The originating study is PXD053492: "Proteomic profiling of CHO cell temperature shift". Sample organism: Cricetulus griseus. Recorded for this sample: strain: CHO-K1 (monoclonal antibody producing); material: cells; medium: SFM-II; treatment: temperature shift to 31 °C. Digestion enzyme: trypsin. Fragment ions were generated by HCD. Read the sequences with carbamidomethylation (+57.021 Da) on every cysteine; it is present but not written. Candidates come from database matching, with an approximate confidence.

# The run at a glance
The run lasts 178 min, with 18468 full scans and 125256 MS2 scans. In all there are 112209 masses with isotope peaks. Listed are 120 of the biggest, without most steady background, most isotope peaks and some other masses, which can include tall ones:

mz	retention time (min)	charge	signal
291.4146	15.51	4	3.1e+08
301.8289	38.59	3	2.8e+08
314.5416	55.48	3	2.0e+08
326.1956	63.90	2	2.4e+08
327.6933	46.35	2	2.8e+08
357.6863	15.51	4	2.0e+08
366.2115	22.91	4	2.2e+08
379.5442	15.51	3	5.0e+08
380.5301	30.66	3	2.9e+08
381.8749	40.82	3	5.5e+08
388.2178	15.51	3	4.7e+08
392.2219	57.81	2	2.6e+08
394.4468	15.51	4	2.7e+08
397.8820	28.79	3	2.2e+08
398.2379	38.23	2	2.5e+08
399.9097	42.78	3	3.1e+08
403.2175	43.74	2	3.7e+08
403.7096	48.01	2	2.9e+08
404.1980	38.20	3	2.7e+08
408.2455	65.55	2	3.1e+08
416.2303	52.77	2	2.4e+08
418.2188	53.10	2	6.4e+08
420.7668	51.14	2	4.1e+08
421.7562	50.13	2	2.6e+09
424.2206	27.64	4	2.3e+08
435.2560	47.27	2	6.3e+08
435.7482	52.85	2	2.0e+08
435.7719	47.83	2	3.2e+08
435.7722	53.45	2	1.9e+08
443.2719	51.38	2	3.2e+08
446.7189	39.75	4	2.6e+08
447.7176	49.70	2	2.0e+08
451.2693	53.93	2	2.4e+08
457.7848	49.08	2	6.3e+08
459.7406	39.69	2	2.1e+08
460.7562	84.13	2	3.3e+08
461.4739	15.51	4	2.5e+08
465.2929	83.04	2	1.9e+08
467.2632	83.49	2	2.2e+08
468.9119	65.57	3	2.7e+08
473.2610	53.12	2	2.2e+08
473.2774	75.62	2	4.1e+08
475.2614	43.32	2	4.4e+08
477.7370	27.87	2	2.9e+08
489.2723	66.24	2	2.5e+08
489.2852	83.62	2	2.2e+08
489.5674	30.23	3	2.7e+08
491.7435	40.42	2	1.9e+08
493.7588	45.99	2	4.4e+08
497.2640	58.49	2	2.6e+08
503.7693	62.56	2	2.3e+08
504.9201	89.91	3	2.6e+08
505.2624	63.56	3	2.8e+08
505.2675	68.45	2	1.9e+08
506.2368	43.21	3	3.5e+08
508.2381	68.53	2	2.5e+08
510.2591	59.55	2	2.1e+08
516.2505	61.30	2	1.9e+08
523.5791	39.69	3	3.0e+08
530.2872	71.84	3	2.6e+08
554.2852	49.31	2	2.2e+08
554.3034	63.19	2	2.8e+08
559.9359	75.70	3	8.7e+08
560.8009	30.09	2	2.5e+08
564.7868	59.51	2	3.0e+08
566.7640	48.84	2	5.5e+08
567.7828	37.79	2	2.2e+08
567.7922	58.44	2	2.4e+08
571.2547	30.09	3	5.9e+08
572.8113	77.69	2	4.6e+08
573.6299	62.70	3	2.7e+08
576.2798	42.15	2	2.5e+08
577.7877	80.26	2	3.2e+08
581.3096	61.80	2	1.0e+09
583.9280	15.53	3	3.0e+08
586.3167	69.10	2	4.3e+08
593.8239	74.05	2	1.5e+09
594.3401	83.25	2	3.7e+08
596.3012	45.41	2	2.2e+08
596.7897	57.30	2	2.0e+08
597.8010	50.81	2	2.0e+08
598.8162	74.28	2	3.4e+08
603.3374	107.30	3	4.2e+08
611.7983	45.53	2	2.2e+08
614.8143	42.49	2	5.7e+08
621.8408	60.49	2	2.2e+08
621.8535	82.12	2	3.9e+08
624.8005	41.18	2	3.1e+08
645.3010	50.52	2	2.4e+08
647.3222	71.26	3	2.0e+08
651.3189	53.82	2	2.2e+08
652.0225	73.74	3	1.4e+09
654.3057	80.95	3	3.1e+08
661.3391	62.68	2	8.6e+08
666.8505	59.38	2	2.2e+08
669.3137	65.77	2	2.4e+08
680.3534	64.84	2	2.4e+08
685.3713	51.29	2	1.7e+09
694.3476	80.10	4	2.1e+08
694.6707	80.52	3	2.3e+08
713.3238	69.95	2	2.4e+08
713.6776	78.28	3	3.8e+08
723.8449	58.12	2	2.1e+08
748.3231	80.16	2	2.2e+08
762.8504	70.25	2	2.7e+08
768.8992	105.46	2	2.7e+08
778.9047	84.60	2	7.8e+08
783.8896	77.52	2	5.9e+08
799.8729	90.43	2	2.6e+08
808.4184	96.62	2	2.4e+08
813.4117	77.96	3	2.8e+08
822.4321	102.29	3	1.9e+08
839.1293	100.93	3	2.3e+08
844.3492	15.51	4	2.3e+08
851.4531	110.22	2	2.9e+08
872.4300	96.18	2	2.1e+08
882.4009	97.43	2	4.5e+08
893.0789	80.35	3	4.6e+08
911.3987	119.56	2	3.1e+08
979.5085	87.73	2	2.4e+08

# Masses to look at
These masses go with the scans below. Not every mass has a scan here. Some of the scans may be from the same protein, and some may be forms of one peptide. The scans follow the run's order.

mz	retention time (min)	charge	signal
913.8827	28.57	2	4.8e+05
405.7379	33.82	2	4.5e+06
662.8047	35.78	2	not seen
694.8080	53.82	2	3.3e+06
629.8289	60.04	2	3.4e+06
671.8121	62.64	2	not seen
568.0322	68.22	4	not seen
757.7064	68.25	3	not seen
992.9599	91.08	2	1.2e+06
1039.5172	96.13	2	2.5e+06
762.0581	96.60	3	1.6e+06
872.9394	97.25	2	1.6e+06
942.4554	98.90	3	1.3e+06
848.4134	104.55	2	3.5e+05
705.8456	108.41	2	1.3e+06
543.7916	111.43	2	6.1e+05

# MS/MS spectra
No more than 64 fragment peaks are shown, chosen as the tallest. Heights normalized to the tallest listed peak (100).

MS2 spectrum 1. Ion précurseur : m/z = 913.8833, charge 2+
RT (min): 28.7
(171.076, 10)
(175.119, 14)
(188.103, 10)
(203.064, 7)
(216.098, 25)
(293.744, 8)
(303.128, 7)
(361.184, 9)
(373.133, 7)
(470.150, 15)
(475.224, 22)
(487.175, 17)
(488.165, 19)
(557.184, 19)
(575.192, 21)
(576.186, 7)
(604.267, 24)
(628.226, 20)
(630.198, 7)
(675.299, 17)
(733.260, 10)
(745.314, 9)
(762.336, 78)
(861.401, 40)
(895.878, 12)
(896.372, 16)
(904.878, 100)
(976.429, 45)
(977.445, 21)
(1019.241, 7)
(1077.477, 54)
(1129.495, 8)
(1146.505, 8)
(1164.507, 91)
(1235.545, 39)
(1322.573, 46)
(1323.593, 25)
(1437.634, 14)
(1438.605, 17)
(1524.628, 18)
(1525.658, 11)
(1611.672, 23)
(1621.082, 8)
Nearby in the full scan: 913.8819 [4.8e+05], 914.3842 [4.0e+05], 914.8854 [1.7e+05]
Ions assigned: 175.119 y1 +R, 361.184 y3 +GE, 475.224 y4 +N, 604.267 y5 +E, 675.299 y6 +A, 762.336 y7 +S, 861.401 y8 +V, 976.429 y9 +D, 1077.477 y10 +T, 1164.507 y11 +S, 1235.545 y12 +A, 1322.573 y13 +S, 1524.628 y15 +SD, 1611.672 y16 +S, 216.098 b2 +QS, 303.128 b3 +S, 745.314 y7-NH3, 1146.505 y11-H2O, 373.133 b4-NH3, 487.175 b5-H2O, 488.165 b5-NH3, 575.192 b6-NH3, 733.260 b8-NH3, 188.103 a2, 904.878 precursor-H2O++, 203.064 internal SD
Shortlist:
- QSSSDSASTDVSAENGER - 0.99

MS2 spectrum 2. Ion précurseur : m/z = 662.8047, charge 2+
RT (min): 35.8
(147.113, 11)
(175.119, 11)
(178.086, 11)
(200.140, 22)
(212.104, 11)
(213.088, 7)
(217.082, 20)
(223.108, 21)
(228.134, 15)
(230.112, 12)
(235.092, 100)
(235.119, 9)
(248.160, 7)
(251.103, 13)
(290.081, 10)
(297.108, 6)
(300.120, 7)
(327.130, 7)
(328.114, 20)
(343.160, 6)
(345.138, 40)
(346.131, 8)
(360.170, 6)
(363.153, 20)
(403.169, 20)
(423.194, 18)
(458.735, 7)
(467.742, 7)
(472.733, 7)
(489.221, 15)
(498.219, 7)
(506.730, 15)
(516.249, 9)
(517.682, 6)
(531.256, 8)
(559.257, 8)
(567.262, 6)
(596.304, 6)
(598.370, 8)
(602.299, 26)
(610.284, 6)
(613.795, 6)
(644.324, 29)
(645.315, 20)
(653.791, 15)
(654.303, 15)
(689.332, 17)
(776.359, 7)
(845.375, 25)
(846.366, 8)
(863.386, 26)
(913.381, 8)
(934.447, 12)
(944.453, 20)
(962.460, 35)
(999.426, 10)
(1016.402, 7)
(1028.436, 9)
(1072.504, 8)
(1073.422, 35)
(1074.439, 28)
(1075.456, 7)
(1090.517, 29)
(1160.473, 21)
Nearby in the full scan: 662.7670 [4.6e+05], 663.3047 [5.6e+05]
Ions assigned: 235.092 y2 +TD, 363.153 y3 +Q, 200.140 b2 +AK, 360.170 b3 +C, 489.221 b4 +E, 602.299 b5 +L, 689.332 b6 +S, 776.359 b7 +S, 863.386 b8 +S, 962.460 b9 +V, 1090.517 b10 +Q, 217.082 y2-H2O, 345.138 y3-H2O, 346.131 y3-NH3, 845.375 b8-H2O, 846.366 b8-NH3, 423.194 b8-H2O++, 944.453 b9-H2O, 472.733 b9-H2O++, 1072.504 b10-H2O, 653.791 precursor-H2O++, 654.303 precursor-NH3++, 212.104 internal QT-H2O, 228.134 internal VQ, 230.112 internal QT, 290.081 internal CE, 531.256 internal KCEL
Shortlist:
- AKCELSSSVQTD - 0.99

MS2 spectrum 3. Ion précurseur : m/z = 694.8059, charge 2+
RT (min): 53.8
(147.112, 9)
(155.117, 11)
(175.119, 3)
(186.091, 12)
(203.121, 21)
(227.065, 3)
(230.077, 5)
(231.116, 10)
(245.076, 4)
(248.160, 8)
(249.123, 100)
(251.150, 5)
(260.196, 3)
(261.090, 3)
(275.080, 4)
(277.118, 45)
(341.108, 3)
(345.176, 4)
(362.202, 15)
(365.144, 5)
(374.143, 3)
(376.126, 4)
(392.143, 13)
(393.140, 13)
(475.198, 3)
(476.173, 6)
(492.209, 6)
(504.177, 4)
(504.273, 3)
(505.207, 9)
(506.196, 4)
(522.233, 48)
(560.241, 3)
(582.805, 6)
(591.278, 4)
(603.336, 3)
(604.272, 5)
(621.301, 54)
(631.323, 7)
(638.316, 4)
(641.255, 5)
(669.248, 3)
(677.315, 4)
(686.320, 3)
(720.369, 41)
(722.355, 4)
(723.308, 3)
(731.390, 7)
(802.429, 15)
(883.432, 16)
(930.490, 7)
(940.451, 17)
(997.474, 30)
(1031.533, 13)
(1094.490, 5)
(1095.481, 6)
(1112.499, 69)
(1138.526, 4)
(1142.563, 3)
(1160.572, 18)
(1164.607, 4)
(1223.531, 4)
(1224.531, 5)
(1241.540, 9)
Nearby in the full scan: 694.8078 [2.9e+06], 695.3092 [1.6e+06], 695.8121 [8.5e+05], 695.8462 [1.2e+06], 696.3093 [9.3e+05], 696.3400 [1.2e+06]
Ions assigned: 147.112 y1 +K, 248.160 y2 +T, 362.202 y3 +N, 522.233 y4 +C, 621.301 y5 +V, 720.369 y6 +V, 883.432 y7 +Y, 940.451 y8 +G, 997.474 y9 +G, 1112.499 y10 +D, 1241.540 y11 +E, 277.118 b2 +FE, 392.143 b3 +D, 669.248 b6 +GGY, 345.176 y3-NH3, 505.207 y4-NH3, 604.272 y5-NH3, 1094.490 y10-H2O, 1095.481 y10-NH3, 1223.531 y11-H2O, 249.123 a2, 641.255 a6, 227.065 internal ED-H2O, 230.077 internal DGG, 245.076 internal ED, 275.080 internal CN, 376.126 internal CNT, 393.140 internal DGGY, 475.198 internal VCNT, 1224.531 y11-H2O isotope
Shortlist:
- FEDGGYVVCNTK - 0.99

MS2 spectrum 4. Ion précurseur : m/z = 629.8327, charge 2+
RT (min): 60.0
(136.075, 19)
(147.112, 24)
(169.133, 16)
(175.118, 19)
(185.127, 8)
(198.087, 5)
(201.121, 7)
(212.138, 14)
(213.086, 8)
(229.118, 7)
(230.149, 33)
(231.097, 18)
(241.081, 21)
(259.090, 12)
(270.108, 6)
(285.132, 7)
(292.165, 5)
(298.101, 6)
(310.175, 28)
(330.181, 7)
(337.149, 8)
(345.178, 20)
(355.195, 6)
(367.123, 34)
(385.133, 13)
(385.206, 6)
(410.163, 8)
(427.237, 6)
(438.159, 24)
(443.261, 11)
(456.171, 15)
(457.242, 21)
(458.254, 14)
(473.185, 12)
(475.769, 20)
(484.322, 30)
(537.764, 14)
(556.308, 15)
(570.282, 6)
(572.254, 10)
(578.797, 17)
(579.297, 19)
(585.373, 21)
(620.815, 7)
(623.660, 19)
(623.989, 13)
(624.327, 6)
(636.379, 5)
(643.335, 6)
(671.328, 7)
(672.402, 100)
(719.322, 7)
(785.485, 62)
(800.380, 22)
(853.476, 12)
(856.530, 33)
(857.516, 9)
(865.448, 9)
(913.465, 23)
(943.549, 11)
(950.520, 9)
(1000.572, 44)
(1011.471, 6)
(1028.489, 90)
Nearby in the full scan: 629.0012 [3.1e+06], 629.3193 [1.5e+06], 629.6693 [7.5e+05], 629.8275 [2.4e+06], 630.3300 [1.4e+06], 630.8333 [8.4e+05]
Ions assigned: 175.118 y1 +R, 484.322 y4 +PIV, 585.373 y5 +T, 672.402 y6 +S, 785.485 y7 +L, 856.530 y8 +A, 943.549 y9 +S, 1000.572 y10 +G, 259.090 b2 +EE, 556.308 y11-H2O++, 241.081 b2-H2O, 298.101 b3-H2O, 385.133 b4-H2O, 456.171 b5-H2O, 231.097 a2
Shortlist:
- EEGSALSTPIVR - 0.99
Further peaks fit a co-eluting peptide: TKDIEDVFYK (2+, m/z 629.32): 147.112 y1, 230.149 b2, 310.175 y2, 345.178 b3, 457.242 y3, 800.380 y6, 913.465 y7, 1028.489 y8

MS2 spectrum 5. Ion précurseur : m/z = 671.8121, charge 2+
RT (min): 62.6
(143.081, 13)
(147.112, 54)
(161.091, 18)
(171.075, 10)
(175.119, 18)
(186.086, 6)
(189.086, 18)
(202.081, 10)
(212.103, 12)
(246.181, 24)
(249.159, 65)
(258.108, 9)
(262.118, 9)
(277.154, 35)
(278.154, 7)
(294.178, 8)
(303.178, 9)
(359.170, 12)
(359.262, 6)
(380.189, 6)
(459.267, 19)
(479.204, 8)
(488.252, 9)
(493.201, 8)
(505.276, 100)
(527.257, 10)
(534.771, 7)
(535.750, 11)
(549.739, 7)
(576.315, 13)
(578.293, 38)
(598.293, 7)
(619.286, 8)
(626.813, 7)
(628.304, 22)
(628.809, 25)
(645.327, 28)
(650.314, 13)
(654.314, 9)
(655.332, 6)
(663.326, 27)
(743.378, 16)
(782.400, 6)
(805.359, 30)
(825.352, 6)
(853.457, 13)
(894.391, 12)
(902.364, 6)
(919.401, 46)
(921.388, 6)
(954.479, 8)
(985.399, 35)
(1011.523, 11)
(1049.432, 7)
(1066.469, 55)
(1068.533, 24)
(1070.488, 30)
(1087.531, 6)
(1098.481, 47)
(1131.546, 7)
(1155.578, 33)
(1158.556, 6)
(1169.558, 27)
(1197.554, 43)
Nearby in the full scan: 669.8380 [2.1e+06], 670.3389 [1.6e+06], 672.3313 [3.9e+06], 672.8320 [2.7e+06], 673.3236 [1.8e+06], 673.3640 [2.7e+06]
Ions assigned: 175.119 y1 +R, 303.178 y2 +Q, 459.267 y4 +GV, 645.327 y6 +GE, 805.359 y7 +C, 919.401 y8 +N, 1066.469 y9 +F, 277.154 b2 +YL, 628.304 y6-NH3, 1049.432 y9-NH3, 249.159 a2
Shortlist:
- YLFNCGEGVQR - 0.99

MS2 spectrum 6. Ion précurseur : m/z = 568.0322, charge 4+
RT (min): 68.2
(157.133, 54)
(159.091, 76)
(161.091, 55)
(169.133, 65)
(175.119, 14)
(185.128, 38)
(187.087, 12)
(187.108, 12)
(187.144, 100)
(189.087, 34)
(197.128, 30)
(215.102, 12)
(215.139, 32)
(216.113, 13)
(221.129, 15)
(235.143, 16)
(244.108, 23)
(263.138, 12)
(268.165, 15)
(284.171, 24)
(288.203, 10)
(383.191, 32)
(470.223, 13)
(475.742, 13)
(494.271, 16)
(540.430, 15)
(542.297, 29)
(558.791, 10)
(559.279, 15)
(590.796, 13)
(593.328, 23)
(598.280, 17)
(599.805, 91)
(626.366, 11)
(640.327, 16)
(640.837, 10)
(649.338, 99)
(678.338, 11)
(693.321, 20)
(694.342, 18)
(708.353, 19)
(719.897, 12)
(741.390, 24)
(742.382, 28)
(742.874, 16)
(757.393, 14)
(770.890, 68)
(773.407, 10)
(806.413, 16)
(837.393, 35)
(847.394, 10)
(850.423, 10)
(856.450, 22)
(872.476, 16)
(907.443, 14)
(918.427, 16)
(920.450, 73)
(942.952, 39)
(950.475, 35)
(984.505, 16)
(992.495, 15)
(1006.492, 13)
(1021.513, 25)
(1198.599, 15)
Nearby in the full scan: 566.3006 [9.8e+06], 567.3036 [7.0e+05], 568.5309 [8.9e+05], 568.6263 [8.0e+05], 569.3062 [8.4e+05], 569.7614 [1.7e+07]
Ions assigned: 284.171 y2 +HK, 626.366 y5 +TLQ, 741.390 y6 +D, 984.505 y8 +DK, 542.297 y9++ +V, 1198.599 y10 +D, 599.805 y10++, 649.338 y11++ +V, 742.382 y12++ +W, 770.890 y13++ +G, 806.413 y14++ +A, 907.443 y16++ +DS, 942.952 y17++ +A, 992.495 y18++ +V, 694.342 y19+++ +P, 189.087 b2 +TS, 708.353 b20+++, 590.796 y10-H2O++, 640.327 y11-H2O++, 640.837 y11-NH3++, 920.450 b18-H2O++, 161.091 a2, 169.133 internal PV-CO, 187.108 internal VD-CO, 187.144 internal TL-CO, 197.128 internal PV, 215.102 internal VD, 215.139 internal TL, 216.113 internal GW-CO, 244.108 internal GW, 268.165 internal PVA, 383.191 internal PVAD, 470.223 internal PVADS, 159.091 Imm-W
Shortlist:
- TSPVADSAGWVDVDKDTLQHK - 0.99

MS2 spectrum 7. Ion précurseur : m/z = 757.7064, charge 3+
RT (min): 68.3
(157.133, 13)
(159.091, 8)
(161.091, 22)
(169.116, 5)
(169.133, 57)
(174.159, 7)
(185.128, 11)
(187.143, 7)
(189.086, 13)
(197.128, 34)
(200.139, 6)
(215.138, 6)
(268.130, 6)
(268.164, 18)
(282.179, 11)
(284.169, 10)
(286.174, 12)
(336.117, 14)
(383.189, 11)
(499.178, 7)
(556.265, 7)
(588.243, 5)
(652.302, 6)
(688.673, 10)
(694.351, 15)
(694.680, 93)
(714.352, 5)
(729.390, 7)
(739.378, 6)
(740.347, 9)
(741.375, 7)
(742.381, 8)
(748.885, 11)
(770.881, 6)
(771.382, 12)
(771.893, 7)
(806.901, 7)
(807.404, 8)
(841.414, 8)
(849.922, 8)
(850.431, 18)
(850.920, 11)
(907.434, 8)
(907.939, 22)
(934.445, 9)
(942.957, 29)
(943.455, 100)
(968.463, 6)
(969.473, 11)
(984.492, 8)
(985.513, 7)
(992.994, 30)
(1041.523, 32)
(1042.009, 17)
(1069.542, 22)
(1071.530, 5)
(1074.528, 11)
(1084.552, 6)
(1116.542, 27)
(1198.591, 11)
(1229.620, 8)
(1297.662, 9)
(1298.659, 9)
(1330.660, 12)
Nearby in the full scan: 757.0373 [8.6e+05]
Ions assigned: 284.169 y2 +HK, 741.375 y6, 984.492 y8 +DK, 1198.591 y10 +DV, 1297.662 y11 +V, 742.381 y12++ +W, 770.881 y13++ +G, 849.922 y15++ +SA, 907.434 y16++ +D, 942.957 y17++ +A, 1084.552 y20++ +SPV, 189.086 b2 +TS, 1071.530 b11, 841.414 y15-NH3++, 934.445 y17-NH3++, 268.130 b3-H2O, 161.091 a2, 159.091 Imm-W, 771.382 y13++ isotope, 850.431 y15++ isotope, 907.939 y16++ isotope, 943.455 y17++ isotope, 1298.659 y11 isotope
Shortlist:
- TSPVADSAGWVDVDKDTLQHK at M+2 - 0.99

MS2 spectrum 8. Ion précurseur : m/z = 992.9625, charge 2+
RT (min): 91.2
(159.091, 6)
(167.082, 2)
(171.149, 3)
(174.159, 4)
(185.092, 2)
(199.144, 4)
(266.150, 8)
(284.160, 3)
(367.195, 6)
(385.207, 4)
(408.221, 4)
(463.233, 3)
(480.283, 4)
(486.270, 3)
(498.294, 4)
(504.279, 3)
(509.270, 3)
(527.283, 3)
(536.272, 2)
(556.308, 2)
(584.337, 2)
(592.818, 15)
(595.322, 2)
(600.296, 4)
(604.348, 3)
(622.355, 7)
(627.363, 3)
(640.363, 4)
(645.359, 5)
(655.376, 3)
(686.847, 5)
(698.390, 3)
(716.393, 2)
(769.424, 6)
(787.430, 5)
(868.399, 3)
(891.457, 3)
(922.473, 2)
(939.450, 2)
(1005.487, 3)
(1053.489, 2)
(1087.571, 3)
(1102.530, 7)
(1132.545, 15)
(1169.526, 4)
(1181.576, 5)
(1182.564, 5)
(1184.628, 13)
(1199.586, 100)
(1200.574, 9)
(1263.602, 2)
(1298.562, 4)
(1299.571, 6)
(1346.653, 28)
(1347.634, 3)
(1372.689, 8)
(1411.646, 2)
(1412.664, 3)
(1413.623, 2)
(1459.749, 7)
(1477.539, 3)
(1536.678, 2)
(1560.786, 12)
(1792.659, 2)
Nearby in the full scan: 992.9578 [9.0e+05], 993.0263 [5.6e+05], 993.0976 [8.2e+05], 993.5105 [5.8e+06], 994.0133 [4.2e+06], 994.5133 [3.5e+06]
Ions assigned: 463.233 y4, 1132.545 y10, 1536.678 y14, 199.144 b2 +VV, 171.149 a2
Shortlist:
- VVYSGDTMPCEALVQMGK - 0.90

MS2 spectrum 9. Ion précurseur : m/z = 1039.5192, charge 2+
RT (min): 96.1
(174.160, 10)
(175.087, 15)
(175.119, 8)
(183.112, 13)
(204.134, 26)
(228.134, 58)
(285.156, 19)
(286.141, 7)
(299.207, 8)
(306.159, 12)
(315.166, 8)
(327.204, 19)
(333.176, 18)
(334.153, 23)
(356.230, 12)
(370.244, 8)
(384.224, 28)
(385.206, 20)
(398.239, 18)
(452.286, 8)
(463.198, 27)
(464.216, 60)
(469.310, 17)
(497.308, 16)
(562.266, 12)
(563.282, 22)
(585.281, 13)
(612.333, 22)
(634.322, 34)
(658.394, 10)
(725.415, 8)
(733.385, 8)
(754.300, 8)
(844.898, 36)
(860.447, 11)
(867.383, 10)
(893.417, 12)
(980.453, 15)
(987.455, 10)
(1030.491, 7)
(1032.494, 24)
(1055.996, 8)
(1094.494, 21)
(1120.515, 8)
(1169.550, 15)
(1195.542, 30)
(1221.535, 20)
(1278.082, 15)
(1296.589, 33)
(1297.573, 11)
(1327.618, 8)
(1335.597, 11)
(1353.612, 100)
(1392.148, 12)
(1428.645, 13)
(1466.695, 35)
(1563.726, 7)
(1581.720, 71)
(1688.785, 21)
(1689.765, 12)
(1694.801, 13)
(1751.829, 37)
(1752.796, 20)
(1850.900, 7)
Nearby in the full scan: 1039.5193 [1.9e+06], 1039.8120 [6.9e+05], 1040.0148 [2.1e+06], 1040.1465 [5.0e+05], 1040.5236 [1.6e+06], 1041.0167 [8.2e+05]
Ions assigned: 204.134 y2 +GK, 333.176 y3 +E, 464.216 y4 +M, 563.282 y5 +V, 634.322 y6 +A, 733.385 y7 +V, 893.417 y8 +C, 980.453 y9 +S, 1094.494 y10 +N, 1195.542 y11 +T, 1296.589 y12 +T, 1353.612 y13 +G, 1466.695 y14 +L, 1581.720 y15 +D, 1694.801 y16 +I, 1751.829 y17 +G, 1850.900 y18 +V, 228.134 b3 +GAV, 327.204 b4 +V, 384.224 b5 +G, 497.308 b6 +I, 612.333 b7 +D, 725.415 b8 +L, 315.166 y3-H2O, 1335.597 y13-H2O, 1327.618 b14-H2O, 299.207 a4, 356.230 a5, 469.310 a6, 286.141 internal GID, 385.206 internal VGID
Shortlist:
- GAVVGIDLGTTNSCVAVMEGK - 0.90
Further peaks fit a co-eluting peptide: FWEVISDEHGIDPTGTYHGDSDLQLER (3+, m/z 1039.47): 175.119 y1, 334.153 b2, 463.198 b3, 562.266 b4, 860.447 y7, 1032.494 y9, 1169.550 y10, 1428.645 b12, 1688.785 y15

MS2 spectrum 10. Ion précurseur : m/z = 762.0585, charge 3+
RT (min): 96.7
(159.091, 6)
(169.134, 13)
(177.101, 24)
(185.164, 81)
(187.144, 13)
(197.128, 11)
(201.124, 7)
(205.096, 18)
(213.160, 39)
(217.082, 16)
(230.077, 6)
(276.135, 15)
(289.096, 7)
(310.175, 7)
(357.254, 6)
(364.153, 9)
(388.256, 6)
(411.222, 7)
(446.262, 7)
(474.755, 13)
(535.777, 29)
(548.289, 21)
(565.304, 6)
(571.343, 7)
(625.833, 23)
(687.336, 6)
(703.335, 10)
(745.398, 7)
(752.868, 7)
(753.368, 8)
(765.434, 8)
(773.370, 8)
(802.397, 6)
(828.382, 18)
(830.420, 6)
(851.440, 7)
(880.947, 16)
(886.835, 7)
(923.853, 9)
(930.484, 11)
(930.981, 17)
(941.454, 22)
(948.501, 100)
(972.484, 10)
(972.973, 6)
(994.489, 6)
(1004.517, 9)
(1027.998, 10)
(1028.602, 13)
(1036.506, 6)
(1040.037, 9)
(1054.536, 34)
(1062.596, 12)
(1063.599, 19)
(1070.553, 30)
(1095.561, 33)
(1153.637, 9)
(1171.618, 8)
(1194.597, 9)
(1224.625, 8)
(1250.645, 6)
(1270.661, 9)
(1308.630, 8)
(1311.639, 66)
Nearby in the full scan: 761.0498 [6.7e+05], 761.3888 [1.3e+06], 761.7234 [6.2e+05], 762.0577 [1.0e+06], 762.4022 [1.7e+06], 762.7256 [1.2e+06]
Ions assigned: 571.343 y5, 745.398 y7 +SS, 1070.553 y10 +PPM, 535.777 y10++, 1171.618 y11 +T, 1270.661 y12 +V, 972.484 y17++, 1036.506 y18++ +Q, 213.160 b2 +VI, 1027.998 y18-NH3++, 1095.561 b9-H2O, 548.289 b9-H2O++, 185.164 a2
Shortlist:
- VIQYEMLHVTPPMSSPDVLK - 0.90

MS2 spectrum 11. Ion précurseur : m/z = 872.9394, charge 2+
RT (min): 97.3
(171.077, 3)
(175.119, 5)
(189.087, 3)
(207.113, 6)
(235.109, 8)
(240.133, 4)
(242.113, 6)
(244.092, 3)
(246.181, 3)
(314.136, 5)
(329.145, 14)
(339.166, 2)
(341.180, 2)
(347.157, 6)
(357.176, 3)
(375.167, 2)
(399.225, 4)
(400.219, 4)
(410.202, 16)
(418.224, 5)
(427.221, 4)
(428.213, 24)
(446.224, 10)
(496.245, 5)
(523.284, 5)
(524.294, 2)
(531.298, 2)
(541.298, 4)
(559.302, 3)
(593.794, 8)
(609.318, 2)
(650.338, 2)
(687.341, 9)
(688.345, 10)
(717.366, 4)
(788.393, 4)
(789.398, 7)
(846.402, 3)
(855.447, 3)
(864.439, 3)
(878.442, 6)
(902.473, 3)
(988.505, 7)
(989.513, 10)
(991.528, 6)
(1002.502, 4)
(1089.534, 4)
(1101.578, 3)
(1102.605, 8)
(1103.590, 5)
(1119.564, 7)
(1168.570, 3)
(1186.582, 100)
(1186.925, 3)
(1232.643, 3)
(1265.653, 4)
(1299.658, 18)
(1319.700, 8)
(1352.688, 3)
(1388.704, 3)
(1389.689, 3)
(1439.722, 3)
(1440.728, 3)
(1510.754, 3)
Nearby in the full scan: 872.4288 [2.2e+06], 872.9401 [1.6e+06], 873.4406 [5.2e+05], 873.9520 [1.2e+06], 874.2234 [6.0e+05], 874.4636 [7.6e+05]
Ions assigned: 175.119 y1 +R, 717.366 y5, 846.402 y6 +E, 1002.502 y8 +GV, 1089.534 y9 +S, 1186.582 y10 +P, 593.794 y10++, 1299.658 y11 +I, 650.338 y11++, 189.087 b2 +ST, 347.157 b4 +AS, 446.224 b5 +V, 559.302 b6 +I, 1168.570 y10-H2O, 171.077 b2-H2O, 242.113 b3-H2O, 329.145 b4-H2O, 428.213 b5-H2O, 541.298 b6-H2O, 864.439 precursor-NH3++, 244.092 internal QD, 341.180 internal PSGV, 357.176 internal IQD
Shortlist:
- STASVIPSGVEWIQDR - 0.99

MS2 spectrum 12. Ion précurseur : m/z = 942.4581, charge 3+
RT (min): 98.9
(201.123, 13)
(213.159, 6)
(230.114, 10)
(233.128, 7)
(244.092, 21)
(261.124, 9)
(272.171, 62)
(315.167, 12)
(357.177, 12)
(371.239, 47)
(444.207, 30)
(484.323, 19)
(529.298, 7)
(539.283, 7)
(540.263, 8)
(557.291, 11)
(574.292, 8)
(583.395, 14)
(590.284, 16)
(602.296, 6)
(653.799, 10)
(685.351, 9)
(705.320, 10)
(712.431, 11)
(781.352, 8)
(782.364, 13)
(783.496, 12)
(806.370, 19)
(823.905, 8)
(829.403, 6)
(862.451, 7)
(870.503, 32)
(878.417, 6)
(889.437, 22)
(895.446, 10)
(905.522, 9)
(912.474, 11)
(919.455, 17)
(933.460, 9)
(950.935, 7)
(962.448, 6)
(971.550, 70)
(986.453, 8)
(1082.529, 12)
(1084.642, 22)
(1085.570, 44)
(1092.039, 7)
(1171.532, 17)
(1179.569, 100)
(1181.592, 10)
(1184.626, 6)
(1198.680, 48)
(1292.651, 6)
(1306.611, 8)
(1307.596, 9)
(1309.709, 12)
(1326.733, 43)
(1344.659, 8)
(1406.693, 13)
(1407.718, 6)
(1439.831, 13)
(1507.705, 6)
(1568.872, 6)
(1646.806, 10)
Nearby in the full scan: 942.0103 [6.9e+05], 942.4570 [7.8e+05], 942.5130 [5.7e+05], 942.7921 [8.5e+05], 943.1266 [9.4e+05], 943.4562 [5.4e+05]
Ions assigned: 705.320 y7, 806.370 y8 +T, 919.455 y9 +L, 1082.529 y10 +Y, 1179.569 y11 +P, 590.284 y11++, 1292.651 y12 +L, 1406.693 y13 +N, 602.296 b5, 962.448 b9, 1306.611 b12 +QTD, 653.799 b12++, 1646.806 b15 +INL, 823.905 b15++
Shortlist:
- AKCELSSSVQTDINLPYLTMDASGPK - 0.90
Further peaks fit a co-eluting peptide: TVNELQNLTSAEVIVPR (2+, m/z 942.02): 201.123 b2, 272.171 y2, 315.167 b3, 371.239 y3, 444.207 b4, 484.323 y4, 557.291 b5, 583.395 y5, 685.351 b6, 712.431 y6, 870.503 y8, 912.474 b8, 971.550 y9, 1198.680 y11, 1326.733 y12

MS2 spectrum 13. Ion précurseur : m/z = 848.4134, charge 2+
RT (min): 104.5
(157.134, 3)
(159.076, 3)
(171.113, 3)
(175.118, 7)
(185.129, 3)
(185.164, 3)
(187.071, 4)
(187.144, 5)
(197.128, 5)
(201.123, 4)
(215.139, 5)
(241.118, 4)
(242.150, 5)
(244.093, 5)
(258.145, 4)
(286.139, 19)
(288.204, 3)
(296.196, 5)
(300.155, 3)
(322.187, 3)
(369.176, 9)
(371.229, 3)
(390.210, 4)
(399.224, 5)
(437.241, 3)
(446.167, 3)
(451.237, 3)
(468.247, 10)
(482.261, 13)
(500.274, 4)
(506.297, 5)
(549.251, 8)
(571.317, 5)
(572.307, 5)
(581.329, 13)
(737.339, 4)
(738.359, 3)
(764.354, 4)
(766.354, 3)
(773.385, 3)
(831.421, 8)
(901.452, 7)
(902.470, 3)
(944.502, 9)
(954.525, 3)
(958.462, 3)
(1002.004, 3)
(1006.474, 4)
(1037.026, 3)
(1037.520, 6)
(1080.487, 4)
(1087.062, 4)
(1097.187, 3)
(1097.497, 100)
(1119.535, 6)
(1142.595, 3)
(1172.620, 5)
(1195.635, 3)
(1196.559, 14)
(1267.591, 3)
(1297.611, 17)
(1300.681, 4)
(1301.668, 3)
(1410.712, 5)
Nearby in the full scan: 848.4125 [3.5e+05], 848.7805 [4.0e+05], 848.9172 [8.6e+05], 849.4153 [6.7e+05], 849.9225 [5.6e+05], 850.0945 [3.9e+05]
Ions assigned: 175.118 y1 +R, 390.210 y3 +SQ, 766.354 y6 +FND, 1097.497 y9 +PAY, 549.251 y9++, 1196.559 y10 +V, 1297.611 y11 +T, 1410.712 y12 +I, 187.071 b2 +N[Deamidated]A, 286.139 b3 +V, 399.224 b4 +I, 500.274 b5 +T, 1080.487 y9-NH3, 482.261 b5-H2O, 581.329 b6-H2O, 159.076 a2, 258.145 a3, 371.229 a4, 171.113 internal AV, 187.144 internal IT-CO, 197.128 internal VP, 201.123 internal TV, 215.139 internal IT
Shortlist:
- N[Deamidated]AVITVPAYFNDSQR - 0.98

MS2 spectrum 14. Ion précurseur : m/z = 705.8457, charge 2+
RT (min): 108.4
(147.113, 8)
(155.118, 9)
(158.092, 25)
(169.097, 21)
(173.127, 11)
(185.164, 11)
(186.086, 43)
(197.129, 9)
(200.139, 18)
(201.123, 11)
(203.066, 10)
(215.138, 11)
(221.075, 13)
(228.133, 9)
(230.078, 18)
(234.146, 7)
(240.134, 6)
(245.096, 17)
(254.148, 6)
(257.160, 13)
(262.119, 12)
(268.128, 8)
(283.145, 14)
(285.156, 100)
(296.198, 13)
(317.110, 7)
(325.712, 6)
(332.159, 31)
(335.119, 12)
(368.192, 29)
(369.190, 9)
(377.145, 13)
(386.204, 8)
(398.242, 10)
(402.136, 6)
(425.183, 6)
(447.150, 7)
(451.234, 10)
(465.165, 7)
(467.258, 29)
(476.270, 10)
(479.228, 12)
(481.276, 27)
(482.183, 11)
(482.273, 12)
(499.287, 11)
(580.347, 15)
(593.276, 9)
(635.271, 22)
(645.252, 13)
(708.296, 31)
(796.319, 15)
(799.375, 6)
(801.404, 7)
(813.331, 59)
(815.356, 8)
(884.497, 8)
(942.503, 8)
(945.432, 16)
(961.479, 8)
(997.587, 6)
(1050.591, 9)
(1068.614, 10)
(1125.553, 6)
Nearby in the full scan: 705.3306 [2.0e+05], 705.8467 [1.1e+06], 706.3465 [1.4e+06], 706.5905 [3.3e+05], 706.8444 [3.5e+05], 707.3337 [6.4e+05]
Ions assigned: 221.075 y2 +DS, 335.119 y3 +N, 482.183 y4 +F, 645.252 y5 +Y, 813.331 y7 +PA, 186.086 b2 +NA, 285.156 b3 +V, 398.242 b4 +I, 499.287 b5 +T, 203.066 y2-H2O, 317.110 y3-H2O, 465.165 y4-NH3, 796.319 y7-NH3, 268.128 b3-NH3, 481.276 b5-H2O, 580.347 b6-H2O, 158.092 a2, 257.160 a3, 169.097 internal PA, 173.127 internal TV-CO, 197.129 internal VP, 201.123 internal TV, 215.138 internal IT, 230.078 internal ND, 262.119 internal FN, 332.159 internal PAY, 377.145 internal FND, 425.183 internal YFN, 479.228 internal PAYF, 708.296 internal PAYFND
Shortlist:
- NAVITVPAYFNDS - 0.99

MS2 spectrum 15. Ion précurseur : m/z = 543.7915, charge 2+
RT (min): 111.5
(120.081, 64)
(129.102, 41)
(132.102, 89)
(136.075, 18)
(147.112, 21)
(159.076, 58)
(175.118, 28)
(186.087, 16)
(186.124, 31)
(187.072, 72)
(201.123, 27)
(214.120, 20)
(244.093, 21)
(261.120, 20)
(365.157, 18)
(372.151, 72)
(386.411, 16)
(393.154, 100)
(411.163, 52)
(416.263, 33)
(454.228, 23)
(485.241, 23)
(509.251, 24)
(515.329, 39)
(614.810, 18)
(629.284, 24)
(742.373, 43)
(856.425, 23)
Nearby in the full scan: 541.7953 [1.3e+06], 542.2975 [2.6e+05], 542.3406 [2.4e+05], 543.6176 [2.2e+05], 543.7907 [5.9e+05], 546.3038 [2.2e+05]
Ions assigned: 132.102 y1 +L, 187.072 b2 +DA, 244.093 b3 +G, 372.151 b4 +Q, 485.241 b5 +I, 629.284 b7 +SG, 742.373 b8 +L, 159.076 a2, 186.087 internal GQ, 186.124 internal NV-CO, 201.123 internal IS, 214.120 internal NV
Shortlist:
- DAGQISGLNVL - 0.99

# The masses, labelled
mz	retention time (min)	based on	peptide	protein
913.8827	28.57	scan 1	QSSSDSASTDVSAENGER	Elac2
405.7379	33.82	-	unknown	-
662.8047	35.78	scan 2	AKCELSSSVQTD	HSPA9
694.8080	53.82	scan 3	FEDGGYVVCNTK	Lgals9
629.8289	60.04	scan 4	EEGSALSTPIVR	Elac2
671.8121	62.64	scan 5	YLFNCGEGVQR	Elac2
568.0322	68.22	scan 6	TSPVADSAGWVDVDKDTLQHK	Sqor
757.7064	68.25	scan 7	TSPVADSAGWVDVDKDTLQHK at M+2	Sqor
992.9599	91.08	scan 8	VVYSGDTMPCEALVQMGK	Elac2
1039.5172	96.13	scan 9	GAVVGIDLGTTNSCVAVMEGK	HSPA9
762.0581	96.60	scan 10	VIQYEMLHVTPPMSSPDVLK	Sqor
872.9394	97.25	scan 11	STASVIPSGVEWIQDR	Sqor
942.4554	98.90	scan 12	AKCELSSSVQTDINLPYLTMDASGPK	HSPA9
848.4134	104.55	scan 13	N[Deamidated]AVITVPAYFNDSQR	HSPA9
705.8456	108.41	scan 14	NAVITVPAYFNDS	HSPA9
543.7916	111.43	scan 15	DAGQISGLNVL	HSPA9

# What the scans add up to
- Scans 1, 4, 5 and 8: 4 peptides of Zinc phosphodiesterase ELAC protein 2 (Elac2, A0A9J7GFK2). These scans cover residues 77-87, 205-222, 410-421 and 664-681 of its 854 residues.
- Scans 2, 9, 12, 13, 14 and 15: 6 peptides of Stress-70 protein, mitochondrial (HSPA9, O35501). These scans cover residues 53-73, 188-202, 207-217 and 315-340 of its 679 residues.
- Scans 6, 7, 10 and 11: 3 peptides of Sulfide:quinone oxidoreductase, mitochondrial (Sqor, A0A8C2MSC4). These scans cover residues 103-118 and 287-327 of its 451 residues.